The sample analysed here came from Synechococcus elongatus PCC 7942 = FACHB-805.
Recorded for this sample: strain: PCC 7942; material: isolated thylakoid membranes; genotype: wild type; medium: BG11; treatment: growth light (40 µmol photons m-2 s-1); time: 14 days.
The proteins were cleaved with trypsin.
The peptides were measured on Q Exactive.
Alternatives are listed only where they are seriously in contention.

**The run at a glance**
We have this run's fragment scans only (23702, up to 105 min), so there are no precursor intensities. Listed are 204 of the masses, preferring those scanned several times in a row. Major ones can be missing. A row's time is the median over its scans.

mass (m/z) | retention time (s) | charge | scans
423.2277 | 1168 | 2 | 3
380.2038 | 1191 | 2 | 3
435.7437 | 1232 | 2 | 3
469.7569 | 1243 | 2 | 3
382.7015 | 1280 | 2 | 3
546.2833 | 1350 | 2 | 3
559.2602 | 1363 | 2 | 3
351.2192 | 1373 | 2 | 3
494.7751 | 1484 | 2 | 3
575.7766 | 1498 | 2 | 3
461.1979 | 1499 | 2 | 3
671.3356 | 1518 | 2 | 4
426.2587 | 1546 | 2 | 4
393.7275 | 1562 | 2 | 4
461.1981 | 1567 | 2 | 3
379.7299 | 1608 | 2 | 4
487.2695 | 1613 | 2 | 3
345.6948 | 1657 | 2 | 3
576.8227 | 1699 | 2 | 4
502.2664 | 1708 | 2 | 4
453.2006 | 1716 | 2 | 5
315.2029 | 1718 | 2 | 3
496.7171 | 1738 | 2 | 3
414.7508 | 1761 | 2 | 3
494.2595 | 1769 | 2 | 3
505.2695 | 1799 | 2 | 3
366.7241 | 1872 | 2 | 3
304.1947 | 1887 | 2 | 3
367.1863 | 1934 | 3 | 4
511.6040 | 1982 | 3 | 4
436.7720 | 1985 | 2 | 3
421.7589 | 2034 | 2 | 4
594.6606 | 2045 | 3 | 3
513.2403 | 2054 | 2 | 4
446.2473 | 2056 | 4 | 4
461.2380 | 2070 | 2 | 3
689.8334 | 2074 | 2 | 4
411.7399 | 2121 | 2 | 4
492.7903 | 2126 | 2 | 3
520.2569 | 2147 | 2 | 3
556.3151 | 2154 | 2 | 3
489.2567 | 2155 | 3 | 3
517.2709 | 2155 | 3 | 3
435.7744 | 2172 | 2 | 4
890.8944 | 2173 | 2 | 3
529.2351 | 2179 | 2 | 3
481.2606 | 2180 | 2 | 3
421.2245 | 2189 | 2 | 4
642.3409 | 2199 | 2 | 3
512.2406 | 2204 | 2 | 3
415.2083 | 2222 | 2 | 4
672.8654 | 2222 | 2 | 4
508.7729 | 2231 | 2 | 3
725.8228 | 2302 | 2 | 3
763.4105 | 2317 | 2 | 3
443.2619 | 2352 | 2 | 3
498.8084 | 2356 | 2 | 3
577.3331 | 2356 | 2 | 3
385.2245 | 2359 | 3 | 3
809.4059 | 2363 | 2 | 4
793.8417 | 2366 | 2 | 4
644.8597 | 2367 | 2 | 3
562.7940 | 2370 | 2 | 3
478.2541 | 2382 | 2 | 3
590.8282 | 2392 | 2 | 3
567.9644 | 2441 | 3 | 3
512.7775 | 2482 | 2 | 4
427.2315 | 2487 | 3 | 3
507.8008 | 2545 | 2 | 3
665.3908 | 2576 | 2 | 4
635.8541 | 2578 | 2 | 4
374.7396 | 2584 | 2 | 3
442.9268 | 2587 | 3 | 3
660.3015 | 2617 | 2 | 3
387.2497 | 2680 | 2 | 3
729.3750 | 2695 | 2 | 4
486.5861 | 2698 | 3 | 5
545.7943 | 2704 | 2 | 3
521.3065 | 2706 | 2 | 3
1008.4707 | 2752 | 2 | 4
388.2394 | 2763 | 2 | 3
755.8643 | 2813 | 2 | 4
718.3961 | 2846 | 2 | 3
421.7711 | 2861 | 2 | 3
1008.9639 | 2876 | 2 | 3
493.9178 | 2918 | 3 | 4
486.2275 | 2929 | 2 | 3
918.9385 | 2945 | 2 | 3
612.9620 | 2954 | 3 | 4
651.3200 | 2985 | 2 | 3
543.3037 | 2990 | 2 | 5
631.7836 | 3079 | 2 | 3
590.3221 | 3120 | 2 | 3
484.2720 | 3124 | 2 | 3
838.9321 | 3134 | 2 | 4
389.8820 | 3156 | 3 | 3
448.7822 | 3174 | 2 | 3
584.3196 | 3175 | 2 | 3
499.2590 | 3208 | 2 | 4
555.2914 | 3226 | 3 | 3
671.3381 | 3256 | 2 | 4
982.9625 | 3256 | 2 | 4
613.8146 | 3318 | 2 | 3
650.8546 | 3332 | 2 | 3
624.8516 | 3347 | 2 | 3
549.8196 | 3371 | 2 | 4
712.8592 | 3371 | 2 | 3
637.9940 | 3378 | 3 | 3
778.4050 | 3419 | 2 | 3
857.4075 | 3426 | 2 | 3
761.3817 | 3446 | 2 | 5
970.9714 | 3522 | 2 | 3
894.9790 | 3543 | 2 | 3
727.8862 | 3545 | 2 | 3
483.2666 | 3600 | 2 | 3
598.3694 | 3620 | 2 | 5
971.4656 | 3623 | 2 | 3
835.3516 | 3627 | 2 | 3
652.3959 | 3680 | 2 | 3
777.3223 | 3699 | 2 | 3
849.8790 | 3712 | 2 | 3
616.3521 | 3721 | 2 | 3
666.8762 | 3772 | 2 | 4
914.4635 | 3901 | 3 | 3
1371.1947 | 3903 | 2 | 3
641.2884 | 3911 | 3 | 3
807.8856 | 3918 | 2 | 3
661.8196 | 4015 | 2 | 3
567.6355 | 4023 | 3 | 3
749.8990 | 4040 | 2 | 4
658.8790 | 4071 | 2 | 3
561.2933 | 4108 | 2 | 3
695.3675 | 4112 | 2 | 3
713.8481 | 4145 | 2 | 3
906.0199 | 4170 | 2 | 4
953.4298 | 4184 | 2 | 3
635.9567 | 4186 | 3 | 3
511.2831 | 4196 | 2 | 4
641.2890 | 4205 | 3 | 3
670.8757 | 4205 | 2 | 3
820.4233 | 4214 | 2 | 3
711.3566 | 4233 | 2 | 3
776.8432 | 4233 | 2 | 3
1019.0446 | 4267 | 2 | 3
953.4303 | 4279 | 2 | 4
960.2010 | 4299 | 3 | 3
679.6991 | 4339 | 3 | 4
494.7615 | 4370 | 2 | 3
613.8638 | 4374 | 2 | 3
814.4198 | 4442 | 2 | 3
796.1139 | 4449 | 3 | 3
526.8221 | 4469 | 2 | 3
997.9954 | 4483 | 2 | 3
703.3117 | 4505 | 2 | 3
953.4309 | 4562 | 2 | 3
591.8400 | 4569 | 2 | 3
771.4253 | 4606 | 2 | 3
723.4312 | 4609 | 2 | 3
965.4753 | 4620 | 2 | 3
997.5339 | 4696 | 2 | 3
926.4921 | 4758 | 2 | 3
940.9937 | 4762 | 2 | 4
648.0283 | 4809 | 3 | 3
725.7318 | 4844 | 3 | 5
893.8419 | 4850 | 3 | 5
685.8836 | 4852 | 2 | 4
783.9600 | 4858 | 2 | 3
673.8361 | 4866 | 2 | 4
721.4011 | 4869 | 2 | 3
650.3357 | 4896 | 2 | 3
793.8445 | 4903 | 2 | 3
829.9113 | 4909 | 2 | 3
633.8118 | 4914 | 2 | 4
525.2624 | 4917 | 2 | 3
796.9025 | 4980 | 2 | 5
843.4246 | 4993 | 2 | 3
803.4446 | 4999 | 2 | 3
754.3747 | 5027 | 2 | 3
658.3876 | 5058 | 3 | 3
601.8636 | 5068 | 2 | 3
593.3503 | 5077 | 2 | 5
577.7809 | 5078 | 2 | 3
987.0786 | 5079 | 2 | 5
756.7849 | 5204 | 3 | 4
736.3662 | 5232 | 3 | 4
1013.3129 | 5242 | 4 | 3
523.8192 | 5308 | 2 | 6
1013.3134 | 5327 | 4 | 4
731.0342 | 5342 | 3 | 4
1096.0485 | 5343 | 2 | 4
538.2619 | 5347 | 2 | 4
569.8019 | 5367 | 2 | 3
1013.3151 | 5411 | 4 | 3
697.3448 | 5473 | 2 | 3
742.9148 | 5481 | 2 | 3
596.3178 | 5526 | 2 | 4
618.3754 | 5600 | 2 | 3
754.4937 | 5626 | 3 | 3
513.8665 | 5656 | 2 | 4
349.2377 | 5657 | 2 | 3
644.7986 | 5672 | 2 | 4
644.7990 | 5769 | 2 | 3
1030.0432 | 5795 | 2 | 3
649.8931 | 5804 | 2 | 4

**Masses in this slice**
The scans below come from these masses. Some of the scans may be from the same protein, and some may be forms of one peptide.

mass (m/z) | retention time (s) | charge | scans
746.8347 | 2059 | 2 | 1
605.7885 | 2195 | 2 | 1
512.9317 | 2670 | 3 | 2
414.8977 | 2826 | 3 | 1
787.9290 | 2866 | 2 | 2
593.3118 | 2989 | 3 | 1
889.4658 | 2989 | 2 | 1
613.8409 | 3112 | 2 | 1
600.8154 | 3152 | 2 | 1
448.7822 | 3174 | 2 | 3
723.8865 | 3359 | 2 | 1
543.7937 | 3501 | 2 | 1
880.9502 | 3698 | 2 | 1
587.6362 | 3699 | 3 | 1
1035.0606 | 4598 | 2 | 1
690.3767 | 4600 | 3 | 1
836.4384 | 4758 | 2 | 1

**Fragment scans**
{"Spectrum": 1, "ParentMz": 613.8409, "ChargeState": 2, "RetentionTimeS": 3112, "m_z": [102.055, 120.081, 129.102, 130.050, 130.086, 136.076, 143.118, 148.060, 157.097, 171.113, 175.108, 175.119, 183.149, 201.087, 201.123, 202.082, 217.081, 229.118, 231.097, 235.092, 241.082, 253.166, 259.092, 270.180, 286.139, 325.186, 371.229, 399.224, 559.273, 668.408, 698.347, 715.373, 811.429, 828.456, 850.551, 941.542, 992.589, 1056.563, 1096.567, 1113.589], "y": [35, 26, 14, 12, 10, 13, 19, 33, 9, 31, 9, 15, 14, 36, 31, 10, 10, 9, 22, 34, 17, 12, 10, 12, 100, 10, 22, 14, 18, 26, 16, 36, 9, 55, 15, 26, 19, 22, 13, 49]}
Likeliest peptide: LGDILRPLNSE (confidence 0.99)
Protein: Photosystem II reaction center protein H (psbH, Q31RR2)
What each peak is: imm. E at 102.055, y1-H2O+ at 130.050, a2+ at 143.118, y1+ at 148.060, b2+ at 171.113, internal DI-CO at 201.123, internal NS at 202.082, y2-H2O+ at 217.081, internal DI at 229.118, y2+ at 235.092, b3+ at 286.139, internal PLN at 325.186, a4+ at 371.229, b4+ at 399.224, y5+ at 559.273, b6+ at 668.408, y6-NH3+ at 698.347, y6+ at 715.373, y7-NH3+ at 811.429, y7+ at 828.456, y8+ at 941.542, b9+ at 992.589, y9+ at 1056.563, y10-NH3+ at 1096.567, y10+ at 1113.589

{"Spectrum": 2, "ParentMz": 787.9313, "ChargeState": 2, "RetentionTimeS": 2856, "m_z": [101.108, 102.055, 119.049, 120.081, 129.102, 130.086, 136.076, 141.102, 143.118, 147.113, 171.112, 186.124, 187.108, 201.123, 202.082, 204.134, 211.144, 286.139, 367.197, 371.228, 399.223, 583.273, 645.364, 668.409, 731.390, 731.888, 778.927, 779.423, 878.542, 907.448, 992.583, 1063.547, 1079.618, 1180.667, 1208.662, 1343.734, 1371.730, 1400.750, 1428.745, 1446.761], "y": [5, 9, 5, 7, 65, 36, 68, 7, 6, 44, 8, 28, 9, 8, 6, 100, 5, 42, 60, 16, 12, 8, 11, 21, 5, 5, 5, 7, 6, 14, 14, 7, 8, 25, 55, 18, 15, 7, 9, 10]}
Compared with scan 1, this peptide measures about 348.18 Da heavier. Shared peaks include that scan's b2+, b3+, b4+, b6+ and b9+. Shifted by that mass: scan 1's y2+ to 583.273 (y5+ here), y5+ to 907.448 (y8+ here), y6+ to 1063.547 (y9+ here).
Likeliest peptide: LGDILRPLNSEYGK (confidence 0.99)
Protein: Photosystem II reaction center protein H (psbH, Q31RR2)
What each peak is: imm. K at 101.108, imm. E at 102.055, y1-H2O+ at 129.102, y1-NH3+ at 130.086, imm. Y at 136.076, a2+ at 143.118, y1+ at 147.113, b2+ at 171.112, y2-H2O+ at 186.124, y2-NH3+ at 187.108, internal NS at 202.082, y2+ at 204.134, internal PL at 211.144, b3+ at 286.139, y3+ at 367.197, a4+ at 371.228, b4+ at 399.223, y5+ at 583.273, y11++ at 645.364, b6+ at 668.409, y13++ at 731.390, y13++ iso1 at 731.888, p-H2O++ at 778.927, p-NH3++ at 779.423, b8+ at 878.542, y8+ at 907.448, b9+ at 992.583, y9+ at 1063.547, b10+ at 1079.618, a11+ at 1180.667, b11+ at 1208.662, a12+ at 1343.734, b12+ at 1371.730, a13+ at 1400.750, b13+ at 1428.745

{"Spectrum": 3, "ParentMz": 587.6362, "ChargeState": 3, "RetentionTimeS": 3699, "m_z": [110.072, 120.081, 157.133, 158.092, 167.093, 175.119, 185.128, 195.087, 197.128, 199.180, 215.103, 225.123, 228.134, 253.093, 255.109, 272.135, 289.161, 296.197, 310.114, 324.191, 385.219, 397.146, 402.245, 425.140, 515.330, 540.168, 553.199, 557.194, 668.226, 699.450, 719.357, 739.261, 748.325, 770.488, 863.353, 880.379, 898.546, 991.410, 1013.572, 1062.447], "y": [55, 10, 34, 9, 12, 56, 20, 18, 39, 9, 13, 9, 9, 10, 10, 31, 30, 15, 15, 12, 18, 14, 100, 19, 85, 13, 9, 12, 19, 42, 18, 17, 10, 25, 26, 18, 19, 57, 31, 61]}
Likeliest peptide: [-17.0265]-QLVDDGHDQALAILNR (confidence 0.99)
Protein: ATP-dependent zinc metalloprotease FtsH (ftsH, Q31NM5)
What each peak is: imm. H at 110.072, internal AL-CO at 157.133, y1-NH3+ at 158.092, internal GH-CO at 167.093, y1+ at 175.119, internal AL at 185.128, internal GH at 195.087, a2+ at 197.128, internal VD at 215.103, b2+ at 225.123, internal LN at 228.134, internal HD at 253.093, y2-NH3+ at 272.135, y2+ at 289.161, a3+ at 296.197, internal DGH at 310.114, b3+ at 324.191, y3-NH3+ at 385.219, y3+ at 402.245, internal DDGH at 425.140, y4+ at 515.330, y6+ at 699.450, y13++ at 719.357, b7+ at 748.325, y7+ at 770.488, b8+ at 863.353, y8+ at 898.546, b9+ at 991.410, y9+ at 1013.572, b10+ at 1062.447

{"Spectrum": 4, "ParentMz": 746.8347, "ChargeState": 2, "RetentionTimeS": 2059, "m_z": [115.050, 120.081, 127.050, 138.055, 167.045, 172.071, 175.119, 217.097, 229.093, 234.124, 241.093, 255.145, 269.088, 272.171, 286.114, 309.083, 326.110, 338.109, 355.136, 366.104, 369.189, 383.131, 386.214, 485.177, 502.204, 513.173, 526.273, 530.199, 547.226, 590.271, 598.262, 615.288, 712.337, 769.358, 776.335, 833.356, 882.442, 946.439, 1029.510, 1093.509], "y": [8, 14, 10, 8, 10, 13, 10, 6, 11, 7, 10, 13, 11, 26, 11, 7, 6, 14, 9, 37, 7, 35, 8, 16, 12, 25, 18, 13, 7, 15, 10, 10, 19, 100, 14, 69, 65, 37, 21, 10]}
Likeliest peptide: GGGNNFLGGEGM[+15.9949]NPR (confidence 0.99)
Protein: ATP-dependent zinc metalloprotease FtsH (ftsH, Q31NM5)
What each peak is: b2+ at 115.050, imm. F at 120.081, b3+ at 172.071, y1+ at 175.119, internal NN at 229.093, y2-NH3+ at 255.145, b4-NH3+ at 269.088, y2+ at 272.171, b4+ at 286.114, y3-NH3+ at 369.189, b5-NH3+ at 383.131, y3+ at 386.214, y5-CH4SO+ at 526.273, b6-NH3+ at 530.199, b6+ at 547.226, y5+ at 590.271, y7-CH4SO+ at 712.337, y8-CH4SO+ at 769.358, y7+ at 776.335, y8+ at 833.356, y9-CH4SO+ at 882.442, y9+ at 946.439, y10-CH4SO+ at 1029.510, y10+ at 1093.509

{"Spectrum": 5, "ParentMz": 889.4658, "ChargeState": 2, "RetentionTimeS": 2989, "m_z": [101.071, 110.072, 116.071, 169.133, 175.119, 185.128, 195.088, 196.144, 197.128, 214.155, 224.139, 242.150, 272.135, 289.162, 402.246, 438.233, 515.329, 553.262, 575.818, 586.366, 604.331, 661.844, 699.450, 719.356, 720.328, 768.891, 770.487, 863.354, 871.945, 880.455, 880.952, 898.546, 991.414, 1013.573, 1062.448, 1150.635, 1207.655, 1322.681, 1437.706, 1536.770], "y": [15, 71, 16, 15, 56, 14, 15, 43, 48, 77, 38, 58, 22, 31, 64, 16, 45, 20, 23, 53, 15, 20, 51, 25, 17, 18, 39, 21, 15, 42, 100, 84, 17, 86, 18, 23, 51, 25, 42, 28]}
Against scan 3, the neutral mass is about 17.03 Da heavier. Recurring here: that scan's y2+, y3+, y4+, y6+, y7+, y8+, y9+ and y13++. Shifted by that mass: scan 3's b2+ to 242.150.
Likeliest peptide: QLVDDGHDQALAILNR (confidence 0.99)
Protein: ATP-dependent zinc metalloprotease FtsH (ftsH, Q31NM5)
What each peak is: a1+ at 101.071, imm. H at 110.072, y1+ at 175.119, internal AL at 185.128, internal GH at 195.088, a2+ at 214.155, b2-H2O+ at 224.139, b2+ at 242.150, y2-NH3+ at 272.135, y2+ at 289.162, y3+ at 402.246, b4-H2O+ at 438.233, y4+ at 515.329, b5-H2O+ at 553.262, y10++ at 575.818, y5+ at 586.366, y11++ at 604.331, y12++ at 661.844, y6+ at 699.450, y13++ at 719.356, y14++ at 768.891, y7+ at 770.487, b8-NH3+ at 863.354, p-H2O++ at 880.455, p-NH3++ at 880.952, y8+ at 898.546, b9-NH3+ at 991.414, y9+ at 1013.573, b10-NH3+ at 1062.448, y10+ at 1150.635, y11+ at 1207.655, y12+ at 1322.681, y13+ at 1437.706, y14+ at 1536.770

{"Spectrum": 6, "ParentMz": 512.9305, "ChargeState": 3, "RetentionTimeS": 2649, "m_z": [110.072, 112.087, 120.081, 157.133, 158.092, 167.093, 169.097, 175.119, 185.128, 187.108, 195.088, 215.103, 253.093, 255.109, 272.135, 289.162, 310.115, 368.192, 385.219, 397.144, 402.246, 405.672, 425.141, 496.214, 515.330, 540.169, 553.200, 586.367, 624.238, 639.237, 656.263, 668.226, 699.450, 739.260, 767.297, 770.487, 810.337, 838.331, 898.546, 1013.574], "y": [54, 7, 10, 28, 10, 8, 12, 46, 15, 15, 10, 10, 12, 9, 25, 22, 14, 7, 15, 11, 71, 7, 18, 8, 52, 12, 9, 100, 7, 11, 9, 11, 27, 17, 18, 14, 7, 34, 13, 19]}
Relative to scan 5, the neutral mass is about 241.15 Da lighter. Shared peaks include scan 5's y2+, y3+, y4+, y5+, y6+, y7+, y8+ and y9+.
Likeliest peptide: VDDGHDQALAILNR (confidence 0.99)
Protein: ATP-dependent zinc metalloprotease FtsH (ftsH, Q31NM5)
What each peak is: imm. H at 110.072, imm. R-NH3 at 112.087, internal AL-CO at 157.133, y1-NH3+ at 158.092, internal GH-CO at 167.093, y1+ at 175.119, internal AL at 185.128, a2+ at 187.108, internal GH at 195.088, b2+ at 215.103, internal HD at 253.093, y2-NH3+ at 272.135, y2+ at 289.162, internal DGH at 310.115, y3-NH3+ at 385.219, y3+ at 402.246, internal DDGH at 425.141, y4+ at 515.330, y5+ at 586.367, b6+ at 639.237, y6+ at 699.450, b7+ at 767.297, y7+ at 770.487, a8+ at 810.337, b8+ at 838.331, y8+ at 898.546, y9+ at 1013.574

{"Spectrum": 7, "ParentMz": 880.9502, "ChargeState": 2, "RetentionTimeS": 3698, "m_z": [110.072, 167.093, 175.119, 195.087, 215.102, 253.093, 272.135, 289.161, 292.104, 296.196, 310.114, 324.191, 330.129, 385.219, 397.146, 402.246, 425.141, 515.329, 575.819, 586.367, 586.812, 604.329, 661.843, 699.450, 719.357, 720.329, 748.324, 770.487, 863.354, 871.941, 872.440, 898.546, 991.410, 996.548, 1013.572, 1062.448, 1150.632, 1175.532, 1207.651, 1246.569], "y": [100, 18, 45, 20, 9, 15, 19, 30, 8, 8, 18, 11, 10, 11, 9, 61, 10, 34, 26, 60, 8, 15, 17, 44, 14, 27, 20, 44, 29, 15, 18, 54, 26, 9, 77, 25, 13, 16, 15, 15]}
Same neutral mass as scan 3, in a different charge state and at about the same time. Shared peaks include that scan's y2+, y3+, y4+, y6+, y7+, y8+, y9+ and y13++.
Likeliest peptide: [-17.0265]-QLVDDGHDQALAILNR (confidence 0.99)
Protein: ATP-dependent zinc metalloprotease FtsH (ftsH, Q31NM5)
What each peak is: imm. H at 110.072, internal GH-CO at 167.093, y1+ at 175.119, internal GH at 195.087, internal VD at 215.102, internal HD at 253.093, y2-NH3+ at 272.135, y2+ at 289.161, a3+ at 296.196, internal DGH at 310.114, b3+ at 324.191, internal VDD at 330.129, y3-NH3+ at 385.219, y3+ at 402.246, internal DDGH at 425.141, y4+ at 515.329, y10++ at 575.819, y5+ at 586.367, y11++ at 604.329, y12++ at 661.843, y6+ at 699.450, y13++ at 719.357, a7+ at 720.329, b7+ at 748.324, y7+ at 770.487, b8+ at 863.354, p-H2O++ at 871.941, p-NH3++ at 872.440, y8+ at 898.546, b9+ at 991.410, y9-NH3+ at 996.548, y9+ at 1013.572, b10+ at 1062.448, y10+ at 1150.632, b11+ at 1175.532, y11+ at 1207.651, b12+ at 1246.569

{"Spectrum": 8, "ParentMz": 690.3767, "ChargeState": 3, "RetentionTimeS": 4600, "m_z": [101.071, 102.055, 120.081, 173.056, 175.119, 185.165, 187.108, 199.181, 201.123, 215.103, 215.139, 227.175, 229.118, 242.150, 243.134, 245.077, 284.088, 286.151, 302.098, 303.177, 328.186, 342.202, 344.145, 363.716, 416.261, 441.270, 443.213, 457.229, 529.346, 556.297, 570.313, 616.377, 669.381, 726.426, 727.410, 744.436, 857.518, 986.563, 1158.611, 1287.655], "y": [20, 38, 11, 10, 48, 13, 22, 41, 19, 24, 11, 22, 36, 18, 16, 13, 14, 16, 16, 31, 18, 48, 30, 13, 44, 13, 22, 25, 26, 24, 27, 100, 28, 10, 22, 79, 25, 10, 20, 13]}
Likeliest peptide: ILDVEVIEGDELQSLLQR (confidence 0.99)
Protein: ATP-dependent zinc metalloprotease FtsH (ftsH, Q31NM5)
What each peak is: imm. Q at 101.071, imm. E at 102.055, internal GD at 173.056, y1+ at 175.119, internal DV-CO at 187.108, a2+ at 199.181, internal SL at 201.123, internal DV at 215.103, internal IE-CO at 215.139, b2+ at 227.175, internal LD at 229.118, internal LQ at 242.150, internal IE at 243.134, internal DE at 245.077, internal EGD-H2O at 284.088, y2-NH3+ at 286.151, internal EGD at 302.098, y2+ at 303.177, internal LDV at 328.186, b3+ at 342.202, internal DVE at 344.145, y6-H2O++ at 363.716, y3+ at 416.261, b4+ at 441.270, internal DVEV at 443.213, internal LDVE at 457.229, y4+ at 529.346, b5+ at 570.313, y5+ at 616.377, b6+ at 669.381, y6-H2O+ at 726.426, y6-NH3+ at 727.410, y6+ at 744.436, y7+ at 857.518, y8+ at 986.563, y10+ at 1158.611, y11+ at 1287.655

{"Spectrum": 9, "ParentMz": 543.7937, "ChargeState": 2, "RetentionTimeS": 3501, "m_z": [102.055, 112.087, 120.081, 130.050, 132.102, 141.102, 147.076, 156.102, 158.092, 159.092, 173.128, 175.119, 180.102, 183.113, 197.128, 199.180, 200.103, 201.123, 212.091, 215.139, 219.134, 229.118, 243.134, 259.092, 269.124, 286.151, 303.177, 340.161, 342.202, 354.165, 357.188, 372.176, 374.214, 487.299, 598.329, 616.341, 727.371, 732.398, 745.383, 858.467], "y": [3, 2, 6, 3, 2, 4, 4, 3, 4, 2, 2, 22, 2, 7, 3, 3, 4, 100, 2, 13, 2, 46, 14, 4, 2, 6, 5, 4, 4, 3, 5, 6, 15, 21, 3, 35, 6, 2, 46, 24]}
Likeliest peptide: DLLEEIAQR (confidence 0.99)
Protein: ATP-dependent zinc metalloprotease FtsH (ftsH, Q31NM5)
What each peak is: imm. E at 102.055, imm. R-NH3 at 112.087, y1-NH3+ at 158.092, y1+ at 175.119, internal AQ at 200.103, a2+ at 201.123, internal LE-CO at 215.139, b2+ at 229.118, internal LE at 243.134, internal EE at 259.092, y2-NH3+ at 286.151, y2+ at 303.177, b3+ at 342.202, internal LEE-H2O at 354.165, y3-NH3+ at 357.188, internal LEE at 372.176, y3+ at 374.214, y4+ at 487.299, y5-H2O+ at 598.329, y5+ at 616.341, y6-H2O+ at 727.371, y6+ at 745.383, y7+ at 858.467

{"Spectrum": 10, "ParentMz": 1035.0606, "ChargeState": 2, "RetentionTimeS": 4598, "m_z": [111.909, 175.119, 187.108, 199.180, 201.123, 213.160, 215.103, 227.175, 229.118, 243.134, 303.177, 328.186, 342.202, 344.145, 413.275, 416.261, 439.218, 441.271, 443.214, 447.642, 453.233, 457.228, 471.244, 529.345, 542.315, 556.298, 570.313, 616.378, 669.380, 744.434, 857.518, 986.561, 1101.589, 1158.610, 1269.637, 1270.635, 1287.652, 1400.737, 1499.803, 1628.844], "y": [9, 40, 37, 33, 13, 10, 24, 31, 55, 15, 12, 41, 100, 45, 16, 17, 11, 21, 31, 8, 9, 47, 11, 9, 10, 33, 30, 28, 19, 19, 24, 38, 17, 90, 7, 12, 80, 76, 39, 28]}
Same neutral mass as scan 8, in a different charge state and at about the same time. Recurring here: that scan's y3+, y4+, y5+, y6+, y7+, y8+, y10+ and y11+.
Likeliest peptide: ILDVEVIEGDELQSLLQR (confidence 0.99)
Protein: ATP-dependent zinc metalloprotease FtsH (ftsH, Q31NM5)
What each peak is: y1+ at 175.119, internal DV-CO at 187.108, a2+ at 199.180, internal SL at 201.123, internal VI at 213.160, internal DV at 215.103, b2+ at 227.175, internal LD at 229.118, internal IE at 243.134, y2+ at 303.177, internal LDV at 328.186, b3+ at 342.202, internal DVE at 344.145, a4+ at 413.275, y3+ at 416.261, b4+ at 441.271, internal DVEV at 443.214, internal LDVE at 457.228, internal EVIE at 471.244, y4+ at 529.345, a5+ at 542.315, b5+ at 570.313, y5+ at 616.378, b6+ at 669.380, y6+ at 744.434, y7+ at 857.518, y8+ at 986.561, y9+ at 1101.589, y10+ at 1158.610, y11-H2O+ at 1269.637, y11-NH3+ at 1270.635, y11+ at 1287.652, y12+ at 1400.737, y13+ at 1499.803, y14+ at 1628.844

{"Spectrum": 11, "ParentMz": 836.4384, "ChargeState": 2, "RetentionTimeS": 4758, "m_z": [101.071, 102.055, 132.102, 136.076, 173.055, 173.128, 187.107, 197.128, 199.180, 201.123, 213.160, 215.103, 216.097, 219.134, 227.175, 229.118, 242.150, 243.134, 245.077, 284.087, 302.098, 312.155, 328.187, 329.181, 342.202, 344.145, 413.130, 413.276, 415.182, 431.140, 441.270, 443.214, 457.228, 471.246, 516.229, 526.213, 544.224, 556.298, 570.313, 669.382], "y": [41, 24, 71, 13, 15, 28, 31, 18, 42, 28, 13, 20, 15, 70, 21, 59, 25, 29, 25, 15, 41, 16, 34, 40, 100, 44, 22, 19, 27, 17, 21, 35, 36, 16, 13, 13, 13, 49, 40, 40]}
Relative to scan 10, this peptide measures about 397.24 Da lighter. The peaks in common include that scan's b2+, b3+, b4+, b5+ and b6+. Shifted by that mass: scan 10's y4+ to 132.102 (y1+ here), y5+ to 219.134 (y2+ here).
Likeliest peptide: ILDVEVIEGDELQSL (confidence 0.99)
Protein: ATP-dependent zinc metalloprotease FtsH (ftsH, Q31NM5)
What each peak is: imm. Q at 101.071, imm. E at 102.055, y1+ at 132.102, a2+ at 199.180, y2-H2O+ at 201.123, y2+ at 219.134, b2+ at 227.175, internal EGD-H2O at 284.087, internal EGD at 302.098, internal LDV at 328.187, y3-H2O+ at 329.181, b3+ at 342.202, internal DVE at 344.145, a4+ at 413.276, internal IEGD at 415.182, internal EGDE at 431.140, b4+ at 441.270, internal DVEV at 443.214, internal LDVE at 457.228, internal EVIE at 471.246, b5+ at 570.313, b6+ at 669.382

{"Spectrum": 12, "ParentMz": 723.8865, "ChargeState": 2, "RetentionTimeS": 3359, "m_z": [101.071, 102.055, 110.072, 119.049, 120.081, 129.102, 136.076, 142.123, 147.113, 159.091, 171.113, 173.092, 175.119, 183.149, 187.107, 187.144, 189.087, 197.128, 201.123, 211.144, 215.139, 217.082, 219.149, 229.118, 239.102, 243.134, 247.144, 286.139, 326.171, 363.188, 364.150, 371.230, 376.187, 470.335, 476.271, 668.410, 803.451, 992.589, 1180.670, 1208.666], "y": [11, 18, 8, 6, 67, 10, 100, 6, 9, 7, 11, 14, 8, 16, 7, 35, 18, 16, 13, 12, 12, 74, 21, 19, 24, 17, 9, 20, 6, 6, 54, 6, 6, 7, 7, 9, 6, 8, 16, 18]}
Against scan 2, the neutral mass is about 128.09 Da lighter. Recurring here: scan 2's b2+, b3+, b6+, b9+ and b11+. Moved by the same mass: that scan's y3+ to 239.102 (y2+ here).
Likeliest peptide: LGDILRPLNSEYG (confidence 0.65)
Protein: Photosystem II reaction center protein H (psbH, Q31RR2), if the peptide is right
What each peak is: imm. E at 102.055, imm. Y at 136.076, b2+ at 171.113, y2+ at 239.102, b3+ at 286.139, b6+ at 668.410, b9+ at 992.589, a11+ at 1180.670, b11+ at 1208.666

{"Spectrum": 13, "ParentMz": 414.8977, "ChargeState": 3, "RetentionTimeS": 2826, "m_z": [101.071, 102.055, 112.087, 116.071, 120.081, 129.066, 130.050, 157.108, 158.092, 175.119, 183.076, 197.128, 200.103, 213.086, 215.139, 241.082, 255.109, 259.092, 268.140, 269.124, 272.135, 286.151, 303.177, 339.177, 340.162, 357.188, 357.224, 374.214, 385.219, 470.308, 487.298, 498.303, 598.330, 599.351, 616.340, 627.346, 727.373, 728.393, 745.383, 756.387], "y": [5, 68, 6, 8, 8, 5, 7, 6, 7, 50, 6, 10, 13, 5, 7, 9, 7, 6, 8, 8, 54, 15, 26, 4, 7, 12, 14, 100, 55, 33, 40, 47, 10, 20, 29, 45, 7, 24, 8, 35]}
Against scan 9, this peptide measures about 156.10 Da heavier. Shared peaks include scan 9's y1+, y2+, y3+, y4+, y5+ and y6+. Moved by the same mass: that scan's b2+ to 385.219 (b3+ here), b3+ to 498.303 (b4+ here).
Likeliest peptide: RDLLEEIAQR (confidence 0.99)
Protein: ATP-dependent zinc metalloprotease FtsH (ftsH, Q31NM5)
What each peak is: imm. Q at 101.071, imm. E at 102.055, imm. R-NH3 at 112.087, y1-H2O+ at 157.108, y1-NH3+ at 158.092, y1+ at 175.119, internal AQ at 200.103, internal EE-H2O at 241.082, b2-NH3+ at 255.109, internal EE at 259.092, b2+ at 272.135, y2-NH3+ at 286.151, y2+ at 303.177, y3-NH3+ at 357.188, a3+ at 357.224, y3+ at 374.214, b3+ at 385.219, a4+ at 470.308, y4+ at 487.298, b4+ at 498.303, y5-H2O+ at 598.330, a5+ at 599.351, y5+ at 616.340, b5+ at 627.346, y6-H2O+ at 727.373, a6+ at 728.393, y6+ at 745.383, b6+ at 756.387

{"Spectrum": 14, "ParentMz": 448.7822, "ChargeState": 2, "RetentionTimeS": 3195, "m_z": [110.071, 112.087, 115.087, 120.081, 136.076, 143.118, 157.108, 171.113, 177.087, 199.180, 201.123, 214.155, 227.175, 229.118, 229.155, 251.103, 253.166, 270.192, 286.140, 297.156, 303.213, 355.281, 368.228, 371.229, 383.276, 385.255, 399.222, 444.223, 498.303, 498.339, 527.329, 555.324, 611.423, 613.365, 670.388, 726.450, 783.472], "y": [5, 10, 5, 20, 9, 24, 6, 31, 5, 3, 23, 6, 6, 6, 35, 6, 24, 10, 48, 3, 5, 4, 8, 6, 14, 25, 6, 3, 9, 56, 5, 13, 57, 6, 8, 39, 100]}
Relative to scan 1, the neutral mass is about 330.12 Da lighter. Recurring here: that scan's b2+, b3+ and b4+. Moved by the same mass: that scan's y5+ to 229.155 (y2+ here), y6+ to 385.255 (y3+ here), y7+ to 498.339 (y4+ here), y8+ to 611.423 (y5+ here), y9+ to 726.450 (y6+ here).
Likeliest peptide: LGDILRPL (confidence 0.99)
Protein: Photosystem II reaction center protein H (psbH, Q31RR2)
What each peak is: imm. R-NH3 at 112.087, a2+ at 143.118, b2+ at 171.113, internal IL-CO at 199.180, internal DI-CO at 201.123, internal IL at 227.175, internal DI at 229.118, y2+ at 229.155, internal LR at 270.192, b3+ at 286.140, y3-NH3+ at 368.228, a4+ at 371.229, internal ILR at 383.276, y3+ at 385.255, b4+ at 399.222, internal DILR at 498.303, y4+ at 498.339, y5+ at 611.423, y6+ at 726.450, y7+ at 783.472

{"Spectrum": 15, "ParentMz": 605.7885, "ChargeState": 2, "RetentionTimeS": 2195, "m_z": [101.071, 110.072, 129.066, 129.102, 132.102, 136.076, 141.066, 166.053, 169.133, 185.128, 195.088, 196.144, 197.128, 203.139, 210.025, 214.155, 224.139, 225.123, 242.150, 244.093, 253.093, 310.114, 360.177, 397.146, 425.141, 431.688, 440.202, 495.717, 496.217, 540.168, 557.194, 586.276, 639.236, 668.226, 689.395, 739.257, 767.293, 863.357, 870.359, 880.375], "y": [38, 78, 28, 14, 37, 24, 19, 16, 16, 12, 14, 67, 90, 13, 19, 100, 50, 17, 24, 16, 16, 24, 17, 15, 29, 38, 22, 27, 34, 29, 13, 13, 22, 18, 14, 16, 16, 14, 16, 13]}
Relative to scan 5, the neutral mass is about 567.35 Da lighter. The peaks in common include that scan's b2+. Shifted by that mass: scan 5's y7+ to 203.139 (y2+ here), y13+ to 870.359 (y8+ here).
Likeliest peptide: QLVDDGHDQAL (confidence 0.99)
Protein: ATP-dependent zinc metalloprotease FtsH (ftsH, Q31NM5)
What each peak is: a1+ at 101.071, imm. H at 110.072, y1+ at 132.102, y2-H2O+ at 185.128, internal GH at 195.088, y2+ at 203.139, a2+ at 214.155, b2-H2O+ at 224.139, b2-NH3+ at 225.123, b2+ at 242.150, internal DQ at 244.093, internal HD at 253.093, internal DGH at 310.114, internal DDGH at 425.141, b8-H2O++ at 431.688, b9-H2O++ at 495.717, b8-NH3+ at 863.357, y8+ at 870.359, b8+ at 880.375

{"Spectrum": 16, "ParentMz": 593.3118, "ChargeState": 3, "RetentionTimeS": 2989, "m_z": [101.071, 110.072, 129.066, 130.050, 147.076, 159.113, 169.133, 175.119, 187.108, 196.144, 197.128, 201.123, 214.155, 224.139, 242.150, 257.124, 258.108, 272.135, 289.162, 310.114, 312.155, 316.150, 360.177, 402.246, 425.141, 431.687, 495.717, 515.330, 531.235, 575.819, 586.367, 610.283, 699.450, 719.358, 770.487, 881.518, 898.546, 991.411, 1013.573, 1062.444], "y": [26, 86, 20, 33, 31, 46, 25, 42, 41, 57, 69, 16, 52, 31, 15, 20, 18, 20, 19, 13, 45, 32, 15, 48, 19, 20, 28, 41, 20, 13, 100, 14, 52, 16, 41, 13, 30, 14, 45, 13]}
Same neutral mass as scan 5, at another charge and at about the same time. The peaks in common include scan 5's y4+, y5+, y6+, y7+, y8+, y9+, y10++ and y13++.
Likeliest peptide: QLVDDGHDQALAILNR (confidence 0.99)
Protein: ATP-dependent zinc metalloprotease FtsH (ftsH, Q31NM5)
What each peak is: a1+ at 101.071, imm. H at 110.072, y1+ at 175.119, a2+ at 214.155, b2-H2O+ at 224.139, b2+ at 242.150, y2-NH3+ at 272.135, y2+ at 289.162, internal DGH at 310.114, y3+ at 402.246, internal DDGH at 425.141, b8-H2O++ at 431.687, b9-H2O++ at 495.717, y4+ at 515.330, b10-H2O++ at 531.235, y10++ at 575.819, y5+ at 586.367, b6-H2O+ at 610.283, y6+ at 699.450, y13++ at 719.358, y7+ at 770.487, y8-NH3+ at 881.518, y8+ at 898.546, b9-NH3+ at 991.411, y9+ at 1013.573, b10-NH3+ at 1062.444

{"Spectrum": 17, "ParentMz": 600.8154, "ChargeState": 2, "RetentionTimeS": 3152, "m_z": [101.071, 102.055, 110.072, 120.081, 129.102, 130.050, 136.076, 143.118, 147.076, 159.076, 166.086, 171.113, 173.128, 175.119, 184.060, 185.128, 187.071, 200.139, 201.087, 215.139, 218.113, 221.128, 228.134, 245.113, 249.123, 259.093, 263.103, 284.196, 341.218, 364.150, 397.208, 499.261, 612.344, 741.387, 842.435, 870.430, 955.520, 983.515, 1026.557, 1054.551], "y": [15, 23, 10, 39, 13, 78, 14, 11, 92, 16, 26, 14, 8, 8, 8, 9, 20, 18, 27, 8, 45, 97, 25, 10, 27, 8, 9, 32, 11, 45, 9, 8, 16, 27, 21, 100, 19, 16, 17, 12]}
Likeliest peptide: NRDLLEEIAQ (confidence 0.99)
Protein: ATP-dependent zinc metalloprotease FtsH (ftsH, Q31NM5)
What each peak is: imm. Q at 101.071, imm. E at 102.055, y1-NH3+ at 130.050, y1+ at 147.076, internal IA at 185.128, y2-NH3+ at 201.087, y2+ at 218.113, internal EE at 259.093, b4+ at 499.261, b5+ at 612.344, b6+ at 741.387, a7+ at 842.435, b7+ at 870.430, a8+ at 955.520, b8+ at 983.515, a9+ at 1026.557, b9+ at 1054.551

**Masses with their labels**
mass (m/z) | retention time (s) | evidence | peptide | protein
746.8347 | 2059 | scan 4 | GGGNNFLGGEGM[+15.9949]NPR | ftsH
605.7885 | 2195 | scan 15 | QLVDDGHDQAL | ftsH
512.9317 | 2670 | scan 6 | VDDGHDQALAILNR | ftsH
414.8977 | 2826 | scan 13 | RDLLEEIAQR | ftsH
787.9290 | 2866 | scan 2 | LGDILRPLNSEYGK | psbH
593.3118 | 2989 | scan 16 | QLVDDGHDQALAILNR | ftsH
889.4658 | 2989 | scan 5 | QLVDDGHDQALAILNR | ftsH
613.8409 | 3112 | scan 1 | LGDILRPLNSE | psbH
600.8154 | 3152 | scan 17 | NRDLLEEIAQ | ftsH
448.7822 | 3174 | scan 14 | LGDILRPL | psbH
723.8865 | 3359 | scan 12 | LGDILRPLNSEYG (uncertain) | psbH, if the peptide is right
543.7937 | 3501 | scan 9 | DLLEEIAQR | ftsH
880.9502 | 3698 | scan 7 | [-17.0265]-QLVDDGHDQALAILNR | ftsH
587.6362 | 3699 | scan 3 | [-17.0265]-QLVDDGHDQALAILNR | ftsH
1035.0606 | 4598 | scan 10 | ILDVEVIEGDELQSLLQR | ftsH
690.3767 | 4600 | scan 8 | ILDVEVIEGDELQSLLQR | ftsH
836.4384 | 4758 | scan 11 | ILDVEVIEGDELQSL | ftsH

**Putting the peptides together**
- Scans 1, 2 and 14: 3 peptides of Photosystem II reaction center protein H (psbH, Q31RR2). These scans cover residues 7-20 of its 67 residues. Scan 12 may belong here too.
- Scans 3, 4, 5, 6, 7, 8, 9, 10, 11, 13, 15, 16 and 17: 9 peptides of ATP-dependent zinc metalloprotease FtsH (ftsH, Q31NM5). These scans cover residues 539-553 and 570-614 of its 623 residues.